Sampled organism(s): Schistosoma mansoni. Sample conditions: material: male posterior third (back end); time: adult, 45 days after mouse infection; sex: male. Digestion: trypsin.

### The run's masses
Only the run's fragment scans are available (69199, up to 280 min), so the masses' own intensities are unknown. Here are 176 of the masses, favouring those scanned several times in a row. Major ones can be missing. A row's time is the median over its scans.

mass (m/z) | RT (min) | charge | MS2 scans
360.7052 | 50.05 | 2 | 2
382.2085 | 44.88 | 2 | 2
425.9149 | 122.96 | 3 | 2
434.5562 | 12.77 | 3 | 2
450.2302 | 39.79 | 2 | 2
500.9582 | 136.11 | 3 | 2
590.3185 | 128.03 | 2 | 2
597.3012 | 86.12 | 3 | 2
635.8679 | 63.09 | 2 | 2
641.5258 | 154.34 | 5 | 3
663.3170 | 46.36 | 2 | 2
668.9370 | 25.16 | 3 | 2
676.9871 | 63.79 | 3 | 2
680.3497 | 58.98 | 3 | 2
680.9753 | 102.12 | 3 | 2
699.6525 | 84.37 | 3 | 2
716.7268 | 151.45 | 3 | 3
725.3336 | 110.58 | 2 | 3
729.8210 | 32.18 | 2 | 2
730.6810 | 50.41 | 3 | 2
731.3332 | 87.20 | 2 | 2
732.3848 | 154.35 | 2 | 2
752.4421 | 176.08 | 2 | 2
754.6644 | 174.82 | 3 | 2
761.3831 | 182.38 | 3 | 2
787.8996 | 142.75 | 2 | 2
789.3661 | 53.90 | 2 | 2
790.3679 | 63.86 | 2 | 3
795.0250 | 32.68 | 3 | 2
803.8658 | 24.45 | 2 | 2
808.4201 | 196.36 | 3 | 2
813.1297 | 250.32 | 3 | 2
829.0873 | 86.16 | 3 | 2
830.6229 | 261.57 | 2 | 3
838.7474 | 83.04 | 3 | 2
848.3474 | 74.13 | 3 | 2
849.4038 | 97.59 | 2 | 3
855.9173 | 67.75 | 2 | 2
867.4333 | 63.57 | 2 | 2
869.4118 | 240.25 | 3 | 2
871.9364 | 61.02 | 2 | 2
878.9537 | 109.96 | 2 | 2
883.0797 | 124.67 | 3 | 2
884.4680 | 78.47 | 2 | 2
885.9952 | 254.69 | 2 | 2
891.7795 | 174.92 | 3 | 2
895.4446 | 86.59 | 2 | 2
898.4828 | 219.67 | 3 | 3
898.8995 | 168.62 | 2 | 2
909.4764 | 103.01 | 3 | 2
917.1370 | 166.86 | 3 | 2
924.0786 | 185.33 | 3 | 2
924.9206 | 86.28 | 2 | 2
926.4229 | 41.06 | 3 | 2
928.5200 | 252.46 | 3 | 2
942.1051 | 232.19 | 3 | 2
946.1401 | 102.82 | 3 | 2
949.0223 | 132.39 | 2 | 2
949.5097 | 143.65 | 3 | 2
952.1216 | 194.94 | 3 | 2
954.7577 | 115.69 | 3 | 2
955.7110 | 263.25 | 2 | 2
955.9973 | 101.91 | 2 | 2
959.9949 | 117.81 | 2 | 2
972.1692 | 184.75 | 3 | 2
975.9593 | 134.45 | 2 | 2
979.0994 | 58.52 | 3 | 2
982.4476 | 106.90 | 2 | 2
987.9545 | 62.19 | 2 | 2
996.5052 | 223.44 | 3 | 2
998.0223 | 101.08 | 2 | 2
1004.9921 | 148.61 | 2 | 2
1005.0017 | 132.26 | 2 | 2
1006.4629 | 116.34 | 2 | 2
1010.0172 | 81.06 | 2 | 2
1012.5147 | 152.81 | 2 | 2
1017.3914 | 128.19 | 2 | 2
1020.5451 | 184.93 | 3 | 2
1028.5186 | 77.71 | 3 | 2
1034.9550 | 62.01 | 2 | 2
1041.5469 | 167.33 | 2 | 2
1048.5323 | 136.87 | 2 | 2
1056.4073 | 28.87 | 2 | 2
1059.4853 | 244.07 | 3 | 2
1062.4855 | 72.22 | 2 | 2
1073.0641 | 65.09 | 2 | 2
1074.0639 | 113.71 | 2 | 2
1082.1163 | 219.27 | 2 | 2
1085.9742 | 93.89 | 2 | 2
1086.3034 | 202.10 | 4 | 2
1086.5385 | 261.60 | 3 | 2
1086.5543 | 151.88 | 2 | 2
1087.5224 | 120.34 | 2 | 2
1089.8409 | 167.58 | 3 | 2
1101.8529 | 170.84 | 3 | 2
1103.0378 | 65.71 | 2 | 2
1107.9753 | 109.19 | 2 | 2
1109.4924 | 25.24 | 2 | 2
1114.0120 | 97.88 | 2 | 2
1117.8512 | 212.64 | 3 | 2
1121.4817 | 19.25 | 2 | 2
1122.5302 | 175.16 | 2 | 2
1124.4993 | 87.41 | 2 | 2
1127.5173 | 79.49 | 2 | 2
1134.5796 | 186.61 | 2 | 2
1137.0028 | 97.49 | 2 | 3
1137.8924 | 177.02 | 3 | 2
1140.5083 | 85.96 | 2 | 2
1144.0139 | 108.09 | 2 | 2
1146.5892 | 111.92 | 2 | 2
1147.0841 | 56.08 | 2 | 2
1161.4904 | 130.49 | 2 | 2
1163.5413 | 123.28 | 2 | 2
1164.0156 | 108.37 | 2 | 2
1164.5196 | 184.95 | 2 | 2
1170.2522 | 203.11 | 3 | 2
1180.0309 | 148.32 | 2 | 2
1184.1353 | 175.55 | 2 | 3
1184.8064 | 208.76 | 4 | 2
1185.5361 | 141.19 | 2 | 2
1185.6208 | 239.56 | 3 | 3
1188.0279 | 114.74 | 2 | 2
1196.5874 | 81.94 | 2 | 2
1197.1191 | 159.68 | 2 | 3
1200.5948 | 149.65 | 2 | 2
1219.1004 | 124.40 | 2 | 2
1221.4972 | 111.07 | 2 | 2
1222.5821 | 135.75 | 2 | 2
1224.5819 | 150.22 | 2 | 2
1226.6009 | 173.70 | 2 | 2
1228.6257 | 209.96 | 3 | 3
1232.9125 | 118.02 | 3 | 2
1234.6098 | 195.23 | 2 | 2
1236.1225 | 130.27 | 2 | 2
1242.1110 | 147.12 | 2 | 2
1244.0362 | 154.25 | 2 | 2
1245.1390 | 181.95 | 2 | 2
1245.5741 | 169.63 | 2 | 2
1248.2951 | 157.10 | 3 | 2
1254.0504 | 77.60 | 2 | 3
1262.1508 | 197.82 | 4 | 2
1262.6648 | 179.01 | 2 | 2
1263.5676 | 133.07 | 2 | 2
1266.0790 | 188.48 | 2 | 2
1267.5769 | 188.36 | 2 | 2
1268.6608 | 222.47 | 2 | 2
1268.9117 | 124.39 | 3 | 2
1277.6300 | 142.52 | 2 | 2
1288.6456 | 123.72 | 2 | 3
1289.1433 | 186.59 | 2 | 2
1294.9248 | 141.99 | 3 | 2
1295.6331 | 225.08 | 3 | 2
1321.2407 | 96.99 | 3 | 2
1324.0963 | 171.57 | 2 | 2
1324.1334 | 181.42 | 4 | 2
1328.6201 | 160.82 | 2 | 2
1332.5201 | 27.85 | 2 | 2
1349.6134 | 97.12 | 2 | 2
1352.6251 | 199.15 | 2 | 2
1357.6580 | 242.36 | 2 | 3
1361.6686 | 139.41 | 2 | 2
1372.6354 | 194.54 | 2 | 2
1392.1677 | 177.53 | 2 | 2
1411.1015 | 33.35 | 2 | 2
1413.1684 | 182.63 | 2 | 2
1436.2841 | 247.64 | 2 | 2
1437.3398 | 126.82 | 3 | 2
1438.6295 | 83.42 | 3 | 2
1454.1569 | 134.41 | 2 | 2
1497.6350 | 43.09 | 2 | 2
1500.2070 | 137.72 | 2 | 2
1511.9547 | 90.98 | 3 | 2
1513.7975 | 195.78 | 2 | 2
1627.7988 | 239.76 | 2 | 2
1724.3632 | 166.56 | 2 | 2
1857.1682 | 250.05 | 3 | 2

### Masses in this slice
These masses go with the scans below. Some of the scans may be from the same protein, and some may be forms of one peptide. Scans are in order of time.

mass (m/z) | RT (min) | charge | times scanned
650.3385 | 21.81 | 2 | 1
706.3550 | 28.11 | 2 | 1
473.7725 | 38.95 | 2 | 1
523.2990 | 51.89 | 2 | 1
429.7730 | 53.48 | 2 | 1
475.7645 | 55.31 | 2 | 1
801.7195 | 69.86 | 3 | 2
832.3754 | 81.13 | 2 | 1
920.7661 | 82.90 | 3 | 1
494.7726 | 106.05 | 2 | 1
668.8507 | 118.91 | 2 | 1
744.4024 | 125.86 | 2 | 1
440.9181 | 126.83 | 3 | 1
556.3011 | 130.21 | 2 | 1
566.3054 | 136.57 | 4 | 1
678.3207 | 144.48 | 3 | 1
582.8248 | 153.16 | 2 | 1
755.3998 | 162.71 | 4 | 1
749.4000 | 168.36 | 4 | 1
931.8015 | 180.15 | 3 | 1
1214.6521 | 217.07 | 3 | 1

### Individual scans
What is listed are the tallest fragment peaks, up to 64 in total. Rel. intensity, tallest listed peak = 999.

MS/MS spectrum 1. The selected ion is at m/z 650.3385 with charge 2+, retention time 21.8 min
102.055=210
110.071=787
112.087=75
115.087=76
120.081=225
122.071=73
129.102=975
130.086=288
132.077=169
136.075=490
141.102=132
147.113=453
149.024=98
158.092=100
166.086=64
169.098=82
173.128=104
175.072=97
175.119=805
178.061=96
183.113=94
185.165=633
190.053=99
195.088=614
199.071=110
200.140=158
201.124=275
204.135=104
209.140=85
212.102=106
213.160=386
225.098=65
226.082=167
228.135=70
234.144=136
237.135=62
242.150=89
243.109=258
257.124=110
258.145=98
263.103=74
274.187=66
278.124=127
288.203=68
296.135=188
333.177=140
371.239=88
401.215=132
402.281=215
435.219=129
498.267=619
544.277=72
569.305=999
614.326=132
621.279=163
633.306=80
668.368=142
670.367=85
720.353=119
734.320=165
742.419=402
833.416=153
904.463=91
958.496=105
Fragment matches:
y1 +K 147.11
y2 +G 204.14
y5 +SGS 435.22
y7 +GE 621.28
y8 +V 720.35
b2 +GH 195.09
b3 +T 296.14
y1-H2O 129.10
y1-NH3 130.09
b3-H2O 278.12
E immonium 102.06
H immonium 110.07
Ranked matches:
- GHTVALVGESGSGK via the M+1 peak 99%
From: ATP-binding cassette sub-family B member 6 (A0A5K4F3Y0)

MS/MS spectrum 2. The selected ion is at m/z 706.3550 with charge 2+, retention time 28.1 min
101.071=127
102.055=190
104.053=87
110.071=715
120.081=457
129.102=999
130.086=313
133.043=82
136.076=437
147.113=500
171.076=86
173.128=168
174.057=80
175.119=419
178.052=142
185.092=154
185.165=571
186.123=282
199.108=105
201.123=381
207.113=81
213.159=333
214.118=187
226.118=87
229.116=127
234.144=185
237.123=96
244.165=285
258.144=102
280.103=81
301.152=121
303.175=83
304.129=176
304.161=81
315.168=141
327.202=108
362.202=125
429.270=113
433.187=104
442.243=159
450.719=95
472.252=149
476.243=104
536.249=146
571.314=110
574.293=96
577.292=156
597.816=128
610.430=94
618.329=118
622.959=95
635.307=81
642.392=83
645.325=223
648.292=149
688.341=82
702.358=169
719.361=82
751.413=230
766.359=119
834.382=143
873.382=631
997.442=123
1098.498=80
Fragment matches:
y1 +K 147.11
y3 +SQ 362.20
y4 +N 476.24
y5 +T 577.29
y7 +EQ 834.38
y8 +Y 997.44
y9 +T 1098.50
b2 +VL 213.16
y1-H2O 129.10
y1-NH3 130.09
y2-NH3 258.14
a2 185.17
Q immonium 101.07
E immonium 102.06
Y immonium 136.08
Ranked matches:
- VLTTYEQTNSQK 99%
From: Hepatopoietin-A (A0A3Q0KP79)

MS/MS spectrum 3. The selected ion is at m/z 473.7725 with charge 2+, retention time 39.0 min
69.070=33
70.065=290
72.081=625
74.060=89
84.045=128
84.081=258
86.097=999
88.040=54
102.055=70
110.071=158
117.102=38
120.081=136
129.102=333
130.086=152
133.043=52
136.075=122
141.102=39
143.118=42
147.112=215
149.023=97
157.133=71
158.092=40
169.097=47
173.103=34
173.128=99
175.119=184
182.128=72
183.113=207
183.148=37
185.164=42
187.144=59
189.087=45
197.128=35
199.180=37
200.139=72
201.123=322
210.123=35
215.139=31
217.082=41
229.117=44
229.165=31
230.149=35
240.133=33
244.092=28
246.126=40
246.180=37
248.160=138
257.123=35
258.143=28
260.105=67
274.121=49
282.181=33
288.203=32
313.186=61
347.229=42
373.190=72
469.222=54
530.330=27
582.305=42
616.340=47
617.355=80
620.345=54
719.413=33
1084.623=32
Fragment matches:
y1 +K 147.11
y2 +T 248.16
y3 +V 347.23
y5 +C[Carbamidomethyl]L 620.35
y6 +V 719.41
y1-H2O 129.10
y1-NH3 130.09
y2-H2O 230.15
b2-H2O 210.12
b4-H2O 469.22
b5-H2O 582.31
a2 200.14
int(VC[Carbamidomethyl]L) 373.19
V immonium 72.08
T immonium 74.06
Q-NH3 immonium 84.05
K-NH3 immonium 84.08
L/I immonium 86.10
C(cam) immonium 133.04
Ranked matches:
- QVVC[Carbamidomethyl]LVTK 99%
From: glycogenin glucosyltransferase (A0A3Q0KC44)

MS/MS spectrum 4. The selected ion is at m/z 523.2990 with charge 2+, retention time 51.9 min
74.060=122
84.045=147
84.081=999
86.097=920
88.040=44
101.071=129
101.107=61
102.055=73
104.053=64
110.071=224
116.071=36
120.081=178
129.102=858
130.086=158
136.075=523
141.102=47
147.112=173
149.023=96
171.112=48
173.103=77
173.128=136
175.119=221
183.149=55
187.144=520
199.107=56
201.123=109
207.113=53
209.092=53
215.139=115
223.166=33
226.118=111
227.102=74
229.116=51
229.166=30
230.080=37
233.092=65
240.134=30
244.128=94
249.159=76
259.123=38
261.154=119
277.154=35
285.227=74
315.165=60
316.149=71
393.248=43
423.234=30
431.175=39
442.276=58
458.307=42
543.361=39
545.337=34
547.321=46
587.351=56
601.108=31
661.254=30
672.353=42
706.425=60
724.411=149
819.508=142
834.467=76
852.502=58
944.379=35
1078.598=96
Fragment matches:
y1 +K 147.11
y2 +N 261.15
b2 +KD 244.13
b6 672.35
y1-H2O 129.10
y1-NH3 130.09
b2-H2O 226.12
b2-NH3 227.10
a1 101.11
int(DLS) 316.15
int(DLSD) 431.18
K-NH3 immonium 84.08
L/I immonium 86.10
D immonium 88.04
Ranked matches:
- KDLSDLINK 99%
From: Hypotheticial protein (A0A5K4F7B5)
Apparently also in the isolation window: TLYNPEKHEILGR, charge 3, m/z 523.95; its peaks: y1 175.12, b2 215.14, y4 458.31, y5 587.35, y6 724.41, y7 852.50, y9 1078.60

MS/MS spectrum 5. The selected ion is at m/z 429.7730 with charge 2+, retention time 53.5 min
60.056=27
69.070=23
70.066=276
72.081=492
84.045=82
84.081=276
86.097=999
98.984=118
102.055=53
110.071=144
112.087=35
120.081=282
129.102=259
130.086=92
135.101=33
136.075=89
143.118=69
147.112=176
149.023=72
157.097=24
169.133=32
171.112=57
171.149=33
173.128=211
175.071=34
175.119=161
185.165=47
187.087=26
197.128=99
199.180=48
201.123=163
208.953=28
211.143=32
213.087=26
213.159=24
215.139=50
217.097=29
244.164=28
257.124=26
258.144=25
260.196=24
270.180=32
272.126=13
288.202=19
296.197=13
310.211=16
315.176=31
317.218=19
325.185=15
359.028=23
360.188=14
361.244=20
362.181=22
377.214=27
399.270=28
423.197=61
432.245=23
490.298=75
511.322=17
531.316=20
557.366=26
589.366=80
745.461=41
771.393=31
Fragment matches:
y1 +R 175.12
y3 +TT 377.21
y4 +L 490.30
y5 +V 589.37
y7 +GV 745.46
b2 +LG 171.11
b3 +V 270.18
y3-NH3 360.19
a2 143.12
V immonium 72.08
L/I immonium 86.10
R-NH3 immonium 112.09
Ranked matches:
- LGVVLTTR 99%
From: Transporter (A0A3Q0KM03)

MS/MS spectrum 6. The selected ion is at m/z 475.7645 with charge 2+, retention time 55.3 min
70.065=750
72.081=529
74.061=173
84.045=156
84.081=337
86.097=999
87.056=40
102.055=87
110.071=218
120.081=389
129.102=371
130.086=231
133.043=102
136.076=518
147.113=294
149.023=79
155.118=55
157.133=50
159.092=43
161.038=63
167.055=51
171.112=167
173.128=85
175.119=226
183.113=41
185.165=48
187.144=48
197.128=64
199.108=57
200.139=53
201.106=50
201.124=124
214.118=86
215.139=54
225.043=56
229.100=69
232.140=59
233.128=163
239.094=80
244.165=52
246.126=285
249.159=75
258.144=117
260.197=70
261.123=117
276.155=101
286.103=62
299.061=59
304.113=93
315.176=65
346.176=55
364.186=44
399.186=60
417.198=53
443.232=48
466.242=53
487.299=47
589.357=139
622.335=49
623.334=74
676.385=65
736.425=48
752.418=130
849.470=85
Fragment matches:
y1 +K 147.11
y2 +E 276.16
y5 +ISI 589.36
y6 +Y 752.42
y7 +P 849.47
b2 +TP 199.11
y1-H2O 129.10
y1-NH3 130.09
y2-H2O 258.14
a1 74.06
a2 171.11
int(IS-CO) 173.13
int(IS-H2O) 183.11
int(IS) 201.12
int(PY-CO) 233.13
int(PY) 261.12
int(YIS-H2O) 346.18
int(YIS) 364.19
P immonium 70.07
E-H2O immonium 84.05
K-NH3 immonium 84.08
L/I immonium 86.10
E immonium 102.06
Y immonium 136.08
Ranked matches:
- TPYISIEK 99%
From: Hepatopoietin-A (A0A3Q0KP79)

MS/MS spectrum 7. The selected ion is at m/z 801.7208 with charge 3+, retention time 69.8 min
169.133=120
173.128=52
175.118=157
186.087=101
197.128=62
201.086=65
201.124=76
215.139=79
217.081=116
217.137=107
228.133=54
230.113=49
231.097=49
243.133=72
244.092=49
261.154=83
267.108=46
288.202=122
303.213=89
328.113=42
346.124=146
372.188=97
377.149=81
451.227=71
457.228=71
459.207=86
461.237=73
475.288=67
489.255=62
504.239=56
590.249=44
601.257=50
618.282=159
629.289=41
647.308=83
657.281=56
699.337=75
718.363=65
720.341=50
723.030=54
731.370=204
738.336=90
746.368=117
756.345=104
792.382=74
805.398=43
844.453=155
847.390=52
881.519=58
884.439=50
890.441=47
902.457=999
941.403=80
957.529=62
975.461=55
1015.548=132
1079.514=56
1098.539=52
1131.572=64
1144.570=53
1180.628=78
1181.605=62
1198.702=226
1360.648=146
Fragment matches:
y2 +NK 261.15
y4 +DQ 504.24
y5 +N 618.28
y6 +L 731.37
y7 +L 844.45
y8 +L 957.53
b3 +GGA 186.09
y3-NH3 372.19
y5-NH3 601.26
b9-H2O 941.40
b16-H2O++ 884.44
Ranked matches:
- GGAEDTYKHEQTELLLNDQNK 90%
From: Integrin (A0A5K4F239)

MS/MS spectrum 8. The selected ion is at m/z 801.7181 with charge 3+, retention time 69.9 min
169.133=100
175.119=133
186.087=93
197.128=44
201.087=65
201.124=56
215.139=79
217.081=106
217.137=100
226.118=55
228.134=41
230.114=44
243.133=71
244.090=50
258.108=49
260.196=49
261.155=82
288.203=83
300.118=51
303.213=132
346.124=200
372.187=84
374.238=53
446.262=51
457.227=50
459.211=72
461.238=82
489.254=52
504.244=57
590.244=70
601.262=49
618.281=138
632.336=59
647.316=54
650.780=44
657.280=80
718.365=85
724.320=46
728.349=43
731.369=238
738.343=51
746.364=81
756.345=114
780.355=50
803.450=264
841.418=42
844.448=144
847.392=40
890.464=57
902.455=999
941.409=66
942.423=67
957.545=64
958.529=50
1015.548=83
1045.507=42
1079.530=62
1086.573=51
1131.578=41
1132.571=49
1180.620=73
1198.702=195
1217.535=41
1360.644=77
The same precursor as scan 7 and at about the same time. The peaks in common include scan 7's b3, y2, y4, y5, y6, y7 and y8.
Fragment matches:
y2 +NK 261.16
y4 +DQ 504.24
y5 +N 618.28
y6 +L 731.37
y7 +L 844.45
y8 +L 957.55
y9 +E 1086.57
b3 +GGA 186.09
b14++ 780.36
y3-NH3 372.19
y5-NH3 601.26
b9-H2O 941.41
b12-NH3++ 650.78
Ranked matches:
- GGAEDTYKHEQTELLLNDQNK 90%
From: Integrin (A0A5K4F239)

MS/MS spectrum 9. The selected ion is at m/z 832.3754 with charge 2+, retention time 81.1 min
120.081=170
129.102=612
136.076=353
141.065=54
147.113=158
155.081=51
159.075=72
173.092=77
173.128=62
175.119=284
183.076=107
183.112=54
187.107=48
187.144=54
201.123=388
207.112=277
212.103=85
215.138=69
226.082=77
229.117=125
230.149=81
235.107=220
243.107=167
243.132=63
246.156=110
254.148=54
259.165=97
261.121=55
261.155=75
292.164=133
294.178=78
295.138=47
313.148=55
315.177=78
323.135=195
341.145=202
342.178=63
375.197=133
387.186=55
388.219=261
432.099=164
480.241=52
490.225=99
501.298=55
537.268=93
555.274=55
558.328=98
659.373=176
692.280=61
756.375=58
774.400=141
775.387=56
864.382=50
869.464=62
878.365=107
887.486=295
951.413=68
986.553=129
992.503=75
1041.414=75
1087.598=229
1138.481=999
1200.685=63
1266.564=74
Fragment matches:
y1 +R 175.12
y2 +A 246.16
y3 +E 375.20
y4 +D 490.23
y6 +SD 692.28
y7 +W 878.37
y8 +Y 1041.41
y9 +P 1138.48
y10 +K 1266.56
b2 +SF 235.11
a2 207.11
F immonium 120.08
Y immonium 136.08
Ranked matches:
- SFYKPYWSDDEAR 99%
From: Hepatopoietin-A (A0A3Q0KP79)

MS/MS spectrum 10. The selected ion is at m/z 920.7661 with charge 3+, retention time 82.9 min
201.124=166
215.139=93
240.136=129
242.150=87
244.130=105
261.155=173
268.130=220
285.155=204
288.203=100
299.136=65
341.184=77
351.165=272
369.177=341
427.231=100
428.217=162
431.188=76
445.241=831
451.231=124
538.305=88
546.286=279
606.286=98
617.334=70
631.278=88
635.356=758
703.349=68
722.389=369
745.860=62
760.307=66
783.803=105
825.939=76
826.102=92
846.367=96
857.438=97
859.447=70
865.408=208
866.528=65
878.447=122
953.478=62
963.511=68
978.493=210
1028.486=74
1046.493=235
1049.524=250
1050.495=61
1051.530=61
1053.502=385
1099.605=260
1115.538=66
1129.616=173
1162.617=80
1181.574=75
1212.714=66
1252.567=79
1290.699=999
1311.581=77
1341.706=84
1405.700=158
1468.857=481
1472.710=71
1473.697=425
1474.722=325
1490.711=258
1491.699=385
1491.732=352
Fragment matches:
y2 +NK 261.16
y4 +PS 445.24
y5 +T 546.29
y11 1181.57
y14 +PPD 1490.71
y14++ 745.86
b3 +QGV 285.16
y2-NH3 244.13
y4-H2O 427.23
y4-NH3 428.22
y14-H2O 1472.71
y14-NH3 1473.70
b3-NH3 268.13
b4-NH3 369.18
b11-H2O 1252.57
int(PSN) 299.14
Ranked matches:
- QGVTIENNNYHPPDGYTTNVTPSNK 90%
From: Integrin (A0A5K4F239)

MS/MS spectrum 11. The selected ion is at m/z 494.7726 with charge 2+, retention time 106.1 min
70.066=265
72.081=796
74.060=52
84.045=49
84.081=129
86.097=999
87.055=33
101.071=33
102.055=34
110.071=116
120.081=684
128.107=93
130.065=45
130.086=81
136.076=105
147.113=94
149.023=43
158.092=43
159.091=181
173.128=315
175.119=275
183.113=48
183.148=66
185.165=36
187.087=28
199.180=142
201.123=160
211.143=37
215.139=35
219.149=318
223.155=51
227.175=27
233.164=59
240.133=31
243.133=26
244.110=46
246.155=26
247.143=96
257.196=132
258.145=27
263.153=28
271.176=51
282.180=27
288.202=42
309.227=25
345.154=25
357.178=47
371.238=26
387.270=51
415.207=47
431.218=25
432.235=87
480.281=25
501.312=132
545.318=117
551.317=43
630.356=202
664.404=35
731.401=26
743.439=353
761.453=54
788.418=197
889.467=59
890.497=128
Fragment matches:
y1 +R 175.12
y2 +A 246.16
y3 +W 432.24
y4 +L 545.32
y5 +W 731.40
y6 +G 788.42
y7 +T 889.47
b2 +VT 201.12
b3 +G 258.15
y1-NH3 158.09
y3-NH3 415.21
b2-H2O 183.11
b3-H2O 240.13
a2 173.13
int(TGW) 345.15
V immonium 72.08
T immonium 74.06
L/I immonium 86.10
W immonium 159.09
Ranked matches:
- VTGWLWAR 99%
From: Integrin (A0A5K4F239)
Apparently also in the isolation window: VFLENVIR, charge 2, m/z 495.29; its peaks: b2 247.14, y2 288.20, y3 387.27, y4 501.31, y5 630.36, y6 743.44

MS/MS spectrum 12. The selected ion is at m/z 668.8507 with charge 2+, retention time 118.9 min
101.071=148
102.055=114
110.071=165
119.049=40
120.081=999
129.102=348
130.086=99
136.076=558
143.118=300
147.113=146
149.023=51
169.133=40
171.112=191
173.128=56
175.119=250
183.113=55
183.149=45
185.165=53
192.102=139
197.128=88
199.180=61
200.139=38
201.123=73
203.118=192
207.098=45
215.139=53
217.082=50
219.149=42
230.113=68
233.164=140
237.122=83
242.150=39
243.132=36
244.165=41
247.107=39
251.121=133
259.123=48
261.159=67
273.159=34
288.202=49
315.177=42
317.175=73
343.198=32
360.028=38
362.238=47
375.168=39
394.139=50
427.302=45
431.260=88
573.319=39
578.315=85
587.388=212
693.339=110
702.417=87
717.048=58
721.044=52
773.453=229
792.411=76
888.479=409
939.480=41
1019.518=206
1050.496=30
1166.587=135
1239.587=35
Fragment matches:
y1 +R 175.12
y2 +L 288.20
y5 +TVV 587.39
y6 +D 702.42
y7 +A 773.45
y8 +D 888.48
y9 +M 1019.52
y10 +F 1166.59
b2 +AV 171.11
y6-NH3++ 343.20
a2 143.12
int(TV-CO) 173.13
int(TV-H2O) 183.11
int(TV) 201.12
int(DT) 217.08
F immonium 120.08
Ranked matches:
- AVFMDADTVVLR 99%
From: glycogenin glucosyltransferase (A0A3Q0KC44)

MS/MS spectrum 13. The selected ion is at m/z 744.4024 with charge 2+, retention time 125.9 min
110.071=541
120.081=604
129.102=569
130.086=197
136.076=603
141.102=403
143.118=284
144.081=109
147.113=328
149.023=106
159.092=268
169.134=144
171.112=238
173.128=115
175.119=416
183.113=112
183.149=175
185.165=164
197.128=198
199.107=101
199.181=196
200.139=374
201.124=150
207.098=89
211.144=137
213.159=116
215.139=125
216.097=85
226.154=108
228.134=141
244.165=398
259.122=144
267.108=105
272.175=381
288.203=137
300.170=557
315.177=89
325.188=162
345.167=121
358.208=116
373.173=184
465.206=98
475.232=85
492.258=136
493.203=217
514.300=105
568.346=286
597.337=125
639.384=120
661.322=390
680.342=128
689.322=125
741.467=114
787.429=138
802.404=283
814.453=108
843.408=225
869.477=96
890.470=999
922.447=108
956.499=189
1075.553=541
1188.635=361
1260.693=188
Fragment matches:
y1 +R 175.12
y4 +PYG 492.26
y6 +ST 680.34
y8 +PL 890.47
y10 +GQ 1075.55
y11 +I 1188.64
b2 +LW 300.17
y4-NH3 475.23
a2 272.18
Y immonium 136.08
W immonium 159.09
Ranked matches:
- LWIGQPLSTPYGR 99%
From: Integrin (A0A5K4F239)

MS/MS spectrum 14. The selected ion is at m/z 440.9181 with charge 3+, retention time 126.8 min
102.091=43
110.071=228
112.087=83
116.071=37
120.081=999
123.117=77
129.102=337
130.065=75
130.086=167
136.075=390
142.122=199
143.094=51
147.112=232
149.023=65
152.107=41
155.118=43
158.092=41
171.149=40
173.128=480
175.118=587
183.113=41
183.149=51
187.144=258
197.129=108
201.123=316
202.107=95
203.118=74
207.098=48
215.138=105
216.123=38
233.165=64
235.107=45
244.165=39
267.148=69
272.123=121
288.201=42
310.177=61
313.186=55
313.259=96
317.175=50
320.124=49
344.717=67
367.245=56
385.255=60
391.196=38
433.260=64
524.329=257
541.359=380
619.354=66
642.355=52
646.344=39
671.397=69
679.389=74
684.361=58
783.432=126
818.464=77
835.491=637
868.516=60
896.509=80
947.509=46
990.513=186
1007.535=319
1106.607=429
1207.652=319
Fragment matches:
y1 +R 175.12
y4 +PLR 541.36
y5++ +F 344.72
y6 +F 835.49
y8 +GD 1007.54
y9 +V 1106.61
y10 +T 1207.65
b2 +IT 215.14
b9 990.51
y1-NH3 158.09
y4-NH3 524.33
y5-NH3 671.40
y6-NH3 818.46
b2-H2O 197.13
a2 187.14
int(TV-CO) 173.13
int(TV-H2O) 183.11
int(TV) 201.12
int(VGD) 272.12
int(GDF) 320.12
int(PLR) 367.25
R-NH3 immonium 112.09
F immonium 120.08
Ranked matches:
- ITVGDFFPLRR 99%
From: Hepatopoietin-A (A0A3Q0KP79)

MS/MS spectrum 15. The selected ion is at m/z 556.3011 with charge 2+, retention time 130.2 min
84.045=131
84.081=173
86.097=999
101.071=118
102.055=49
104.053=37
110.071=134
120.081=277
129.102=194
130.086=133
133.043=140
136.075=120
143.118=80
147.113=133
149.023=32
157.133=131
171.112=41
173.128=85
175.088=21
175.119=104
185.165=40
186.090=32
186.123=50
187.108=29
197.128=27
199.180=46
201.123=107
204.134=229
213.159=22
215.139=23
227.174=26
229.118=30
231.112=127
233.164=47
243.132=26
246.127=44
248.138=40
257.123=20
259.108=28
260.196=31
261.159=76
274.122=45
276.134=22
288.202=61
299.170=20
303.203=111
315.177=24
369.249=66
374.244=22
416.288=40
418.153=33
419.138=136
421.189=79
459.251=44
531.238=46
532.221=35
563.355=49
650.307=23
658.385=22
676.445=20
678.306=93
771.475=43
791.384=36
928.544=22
Fragment matches:
y1 +K 147.11
y2 +G 204.13
y3 +V 303.20
y4 +L 416.29
y5 +F 563.36
y6 +L 676.45
b2 +QF 276.13
y1-H2O 129.10
y1-NH3 130.09
y2-H2O 186.12
y2-NH3 187.11
b2-NH3 259.11
b3-H2O 418.15
b3-NH3 419.14
b4-H2O 531.24
b4-NH3 532.22
b5-H2O 678.31
b6-H2O 791.38
a1 101.07
a2 248.14
int(LV-CO) 185.17
int(LV) 213.16
int(LF-CO) 233.16
int(C[Carbamidomethyl]L-CO) 246.13
int(LF) 261.16
int(C[Carbamidomethyl]L) 274.12
int(LFL) 374.24
int(FC[Carbamidomethyl]L) 421.19
Q-NH3 immonium 84.05
K-NH3 immonium 84.08
L/I immonium 86.10
F immonium 120.08
C(cam) immonium 133.04
Ranked matches:
- QFC[Carbamidomethyl]LFLVGK 99%
From: Hepatopoietin-A (A0A3Q0KP79)

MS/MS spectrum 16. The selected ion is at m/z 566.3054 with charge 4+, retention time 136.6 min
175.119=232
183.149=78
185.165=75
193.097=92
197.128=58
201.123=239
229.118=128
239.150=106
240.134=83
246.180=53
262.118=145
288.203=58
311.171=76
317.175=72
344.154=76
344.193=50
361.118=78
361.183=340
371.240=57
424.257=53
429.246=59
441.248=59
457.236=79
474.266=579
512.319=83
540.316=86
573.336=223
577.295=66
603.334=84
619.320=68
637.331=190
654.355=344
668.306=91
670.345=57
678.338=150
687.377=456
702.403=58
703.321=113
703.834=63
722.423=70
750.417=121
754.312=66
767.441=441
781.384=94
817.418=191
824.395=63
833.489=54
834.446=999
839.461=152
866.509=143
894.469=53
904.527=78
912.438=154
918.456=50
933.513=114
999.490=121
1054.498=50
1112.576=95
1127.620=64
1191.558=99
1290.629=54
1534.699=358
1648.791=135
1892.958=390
Fragment matches:
y2 +VK 246.18
y5 +DEL 603.33
y6 +V 702.40
y7 +H 839.46
y8 +C[Carbamidomethyl] 999.49
y9 +I 1112.58
y16 1892.96
Ranked matches:
- IQKPPIC[Carbamidomethyl]AEIIC[Carbamidomethyl]HVDELVK 90%
From: Integrin (A0A5K4F239)

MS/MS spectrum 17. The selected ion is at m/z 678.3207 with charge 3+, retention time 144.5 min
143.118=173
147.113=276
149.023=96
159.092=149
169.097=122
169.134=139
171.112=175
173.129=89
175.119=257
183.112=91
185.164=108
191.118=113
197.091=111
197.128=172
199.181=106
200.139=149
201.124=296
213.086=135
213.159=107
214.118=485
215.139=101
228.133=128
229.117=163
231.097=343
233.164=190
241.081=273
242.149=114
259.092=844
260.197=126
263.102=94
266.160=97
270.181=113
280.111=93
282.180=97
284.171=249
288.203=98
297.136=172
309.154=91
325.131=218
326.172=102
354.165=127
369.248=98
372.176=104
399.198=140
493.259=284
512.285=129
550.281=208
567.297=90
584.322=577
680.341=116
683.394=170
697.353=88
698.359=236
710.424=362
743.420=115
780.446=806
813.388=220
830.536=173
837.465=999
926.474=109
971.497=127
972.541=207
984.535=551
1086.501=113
Fragment matches:
y1 +K 147.11
y2 +H 284.17
y3 +D 399.20
y4 +I 512.29
y5 +W 698.36
y6 +D 813.39
y7 +L 926.47
y8 +C[Carbamidomethyl] 1086.50
b2 +VN 214.12
y2-H2O 266.16
b2-NH3 197.09
W immonium 159.09
Ranked matches:
- VNIAFDGTEC[Carbamidomethyl]LDWIDHK 99%
From: Hepatopoietin-A (A0A3Q0KP79)

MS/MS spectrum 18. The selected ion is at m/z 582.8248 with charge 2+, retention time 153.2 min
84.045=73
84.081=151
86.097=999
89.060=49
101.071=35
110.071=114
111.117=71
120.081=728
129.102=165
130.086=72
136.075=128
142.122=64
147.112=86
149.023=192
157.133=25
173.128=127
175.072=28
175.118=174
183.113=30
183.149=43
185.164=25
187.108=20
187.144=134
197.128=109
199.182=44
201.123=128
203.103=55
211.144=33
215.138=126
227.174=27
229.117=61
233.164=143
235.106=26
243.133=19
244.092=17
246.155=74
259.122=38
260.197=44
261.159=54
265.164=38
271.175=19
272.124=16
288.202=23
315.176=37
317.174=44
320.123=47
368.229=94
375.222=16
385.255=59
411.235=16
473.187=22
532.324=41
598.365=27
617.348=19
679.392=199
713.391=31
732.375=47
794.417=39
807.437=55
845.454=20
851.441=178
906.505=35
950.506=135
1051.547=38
Relative to scan 14, this peptide measures about 156.10 Da lighter. Recurring here: scan 14's b2 and y1. Shifted by that mass: that scan's y4 to 385.26 (y3 here), y6 to 679.39 (y5 here), y8 to 851.44 (y7 here), y9 to 950.51 (y8 here), y10 to 1051.55 (y9 here).
Fragment matches:
y1 +R 175.12
y2 +L 288.20
y3 +P 385.26
y4 +F 532.32
y5 +F 679.39
y6 +D 794.42
y7 +G 851.44
y8 +V 950.51
y9 +T 1051.55
b2 +IT 215.14
y2-NH3 271.18
y3-NH3 368.23
b2-H2O 197.13
a2 187.14
int(TV-CO) 173.13
int(TV-H2O) 183.11
int(PL-CO) 183.15
int(TV) 201.12
int(PL) 211.14
int(VGD) 272.12
int(GDF) 320.12
L/I immonium 86.10
F immonium 120.08
Ranked matches:
- ITVGDFFPLR 99%
From: Hepatopoietin-A (A0A3Q0KP79)

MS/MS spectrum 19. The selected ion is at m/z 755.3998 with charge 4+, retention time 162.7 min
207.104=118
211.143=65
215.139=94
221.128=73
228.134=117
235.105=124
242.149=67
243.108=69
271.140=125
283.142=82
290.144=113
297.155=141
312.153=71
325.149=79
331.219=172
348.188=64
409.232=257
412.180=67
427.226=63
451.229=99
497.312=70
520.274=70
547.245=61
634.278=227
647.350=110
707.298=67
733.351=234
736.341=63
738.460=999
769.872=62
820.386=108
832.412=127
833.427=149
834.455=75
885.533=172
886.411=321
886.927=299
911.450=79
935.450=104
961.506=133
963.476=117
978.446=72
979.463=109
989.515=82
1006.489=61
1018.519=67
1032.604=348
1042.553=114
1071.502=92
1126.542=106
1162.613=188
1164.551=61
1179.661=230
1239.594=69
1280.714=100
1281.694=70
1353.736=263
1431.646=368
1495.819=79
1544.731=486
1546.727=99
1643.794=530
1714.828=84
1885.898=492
Fragment matches:
y6 738.46
y7 +F 885.53
y8 +F 1032.60
y9 +F 1179.66
y10 +T 1280.71
y12 +SQ 1495.82
b10 963.48
b17-H2O++ 911.45
int(PAN) 283.14
int(QPA) 297.16
int(PANE) 412.18
Ranked matches:
- GVQPANEPIGHFYLSQTFFFPQIRPK 90%
From: Integrin (A0A5K4F239)

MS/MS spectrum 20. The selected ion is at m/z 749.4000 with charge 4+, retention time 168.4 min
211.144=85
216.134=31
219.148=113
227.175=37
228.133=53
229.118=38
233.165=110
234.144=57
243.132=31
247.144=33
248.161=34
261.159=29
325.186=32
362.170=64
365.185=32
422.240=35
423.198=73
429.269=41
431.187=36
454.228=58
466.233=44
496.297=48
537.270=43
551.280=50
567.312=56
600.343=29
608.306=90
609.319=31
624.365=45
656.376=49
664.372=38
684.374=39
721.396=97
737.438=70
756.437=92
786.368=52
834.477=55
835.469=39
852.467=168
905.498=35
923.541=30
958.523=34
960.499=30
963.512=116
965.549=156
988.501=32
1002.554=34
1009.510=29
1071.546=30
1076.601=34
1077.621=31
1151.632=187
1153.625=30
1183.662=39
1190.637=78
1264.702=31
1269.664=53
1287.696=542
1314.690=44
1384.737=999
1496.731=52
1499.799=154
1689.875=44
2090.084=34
Fragment matches:
y2 +TK 248.16
y10++ 567.31
y17++ 923.54
y19 +DE 2090.08
b2 +FV 247.14
b3 +D 362.17
y9-NH3 960.50
a2 219.15
Ranked matches:
- FVDVLDSKDETNLALLSRPDLGVTFTK via the M+1 peak 15%
- FVDVLDSKDETN[Deamidated]LALLSRPDLGVTFTK 5%
From: glycogenin glucosyltransferase (A0A3Q0KC44), if the peptide is right

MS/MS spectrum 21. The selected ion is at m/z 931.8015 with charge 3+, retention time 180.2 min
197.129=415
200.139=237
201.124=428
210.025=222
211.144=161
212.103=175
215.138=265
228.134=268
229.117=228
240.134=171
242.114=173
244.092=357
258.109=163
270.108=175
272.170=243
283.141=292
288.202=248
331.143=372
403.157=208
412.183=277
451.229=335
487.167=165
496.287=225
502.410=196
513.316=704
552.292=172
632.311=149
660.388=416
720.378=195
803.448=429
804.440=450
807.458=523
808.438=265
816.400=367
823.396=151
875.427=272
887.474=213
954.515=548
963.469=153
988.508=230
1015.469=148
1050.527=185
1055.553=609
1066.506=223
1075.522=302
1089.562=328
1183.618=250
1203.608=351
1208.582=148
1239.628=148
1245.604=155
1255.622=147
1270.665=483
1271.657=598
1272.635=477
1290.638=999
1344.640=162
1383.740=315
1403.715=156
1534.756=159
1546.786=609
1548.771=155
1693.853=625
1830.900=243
Fragment matches:
y2 +IR 288.20
y4 +PQ 513.32
y5 +F 660.39
y6 +F 807.46
y7 +F 954.52
y8 +T 1055.55
y9 +Q 1183.62
y10 +S 1270.67
y11 +L 1383.74
y12 +Y 1546.79
y13 +F 1693.85
y14 +H 1830.90
y4-NH3 496.29
int(PAN) 283.14
int(PANE) 412.18
int(PIGHF) 552.29
Ranked matches:
- GVQPANEPIGHFYLSQTFFFPQIR 99%
From: Integrin (A0A5K4F239)

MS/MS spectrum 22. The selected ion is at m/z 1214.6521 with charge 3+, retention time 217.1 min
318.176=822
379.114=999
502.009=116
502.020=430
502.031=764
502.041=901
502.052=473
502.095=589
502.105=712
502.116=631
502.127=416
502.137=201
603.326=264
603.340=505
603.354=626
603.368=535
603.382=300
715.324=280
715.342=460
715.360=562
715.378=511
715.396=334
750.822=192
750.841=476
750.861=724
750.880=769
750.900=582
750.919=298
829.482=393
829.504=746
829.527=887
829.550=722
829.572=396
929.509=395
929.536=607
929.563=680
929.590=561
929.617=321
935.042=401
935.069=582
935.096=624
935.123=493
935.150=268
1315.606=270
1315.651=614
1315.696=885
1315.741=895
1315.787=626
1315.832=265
Fragment matches:
y5 603.34
y7 +IL 829.50
y13 1315.74
y19-H2O++ 935.04
Ranked matches:
- VASNADFAPLDTNLAIAASQTALAAASSAVILNTLQK 60%
From: Transporter (A0A3Q0KM03), if the peptide is right

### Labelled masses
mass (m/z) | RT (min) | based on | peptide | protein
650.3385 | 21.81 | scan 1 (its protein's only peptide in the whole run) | GHTVALVGESGSGK via the M+1 peak | ATP-binding cassette sub-family B member 6 (A0A5K4F3Y0) (rests on one peptide)
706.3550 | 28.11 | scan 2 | VLTTYEQTNSQK | Hepatopoietin-A (A0A3Q0KP79)
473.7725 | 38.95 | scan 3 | QVVC[Carbamidomethyl]LVTK | glycogenin glucosyltransferase (A0A3Q0KC44)
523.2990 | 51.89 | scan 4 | KDLSDLINK | Hypotheticial protein (A0A5K4F7B5)
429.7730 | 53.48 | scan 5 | LGVVLTTR | Transporter (A0A3Q0KM03)
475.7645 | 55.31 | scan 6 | TPYISIEK | Hepatopoietin-A (A0A3Q0KP79)
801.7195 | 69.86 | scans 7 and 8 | GGAEDTYKHEQTELLLNDQNK | Integrin (A0A5K4F239)
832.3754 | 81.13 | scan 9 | SFYKPYWSDDEAR | Hepatopoietin-A (A0A3Q0KP79)
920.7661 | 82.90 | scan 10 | QGVTIENNNYHPPDGYTTNVTPSNK | Integrin (A0A5K4F239)
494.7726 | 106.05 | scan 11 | VTGWLWAR | Integrin (A0A5K4F239)
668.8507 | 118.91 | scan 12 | AVFMDADTVVLR | glycogenin glucosyltransferase (A0A3Q0KC44)
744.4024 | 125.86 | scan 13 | LWIGQPLSTPYGR | Integrin (A0A5K4F239)
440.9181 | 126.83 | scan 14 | ITVGDFFPLRR | Hepatopoietin-A (A0A3Q0KP79)
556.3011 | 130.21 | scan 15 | QFC[Carbamidomethyl]LFLVGK | Hepatopoietin-A (A0A3Q0KP79)
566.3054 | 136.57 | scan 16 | IQKPPIC[Carbamidomethyl]AEIIC[Carbamidomethyl]HVDELVK | Integrin (A0A5K4F239)
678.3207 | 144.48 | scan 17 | VNIAFDGTEC[Carbamidomethyl]LDWIDHK | Hepatopoietin-A (A0A3Q0KP79)
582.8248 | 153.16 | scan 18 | ITVGDFFPLR | Hepatopoietin-A (A0A3Q0KP79)
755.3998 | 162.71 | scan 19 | GVQPANEPIGHFYLSQTFFFPQIRPK | Integrin (A0A5K4F239)
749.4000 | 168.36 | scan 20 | FVDVLDSKDETNLALLSRPDLGVTFTK via the M+1 peak (only a guess) | glycogenin glucosyltransferase (A0A3Q0KC44), if the peptide is right
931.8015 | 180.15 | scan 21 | GVQPANEPIGHFYLSQTFFFPQIR | Integrin (A0A5K4F239)
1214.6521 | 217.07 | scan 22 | VASNADFAPLDTNLAIAASQTALAAASSAVILNTLQK (uncertain) | Transporter (A0A3Q0KM03), if the peptide is right

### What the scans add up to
- Scans 2, 6, 9, 14, 15, 17 and 18: 7 peptides of Hepatopoietin-A (A0A3Q0KP79). These scans cover residues 62-91, 288-296, 352-359, 410-420 and 1050-1061 of its 2288 residues.
- Scans 3 and 12: 2 peptides of glycogenin glucosyltransferase (A0A3Q0KC44). These scans cover residues 33-40 and 97-108 of its 320 residues. Scan 20 may belong here too.
- Scans 7, 8, 10, 11, 13, 16, 19 and 21: 7 peptides of Integrin (A0A5K4F239). These scans cover residues 309-321, 1216-1234, 1242-1249, 1275-1300, 1349-1369 and 1372-1396 of its 1467 residues.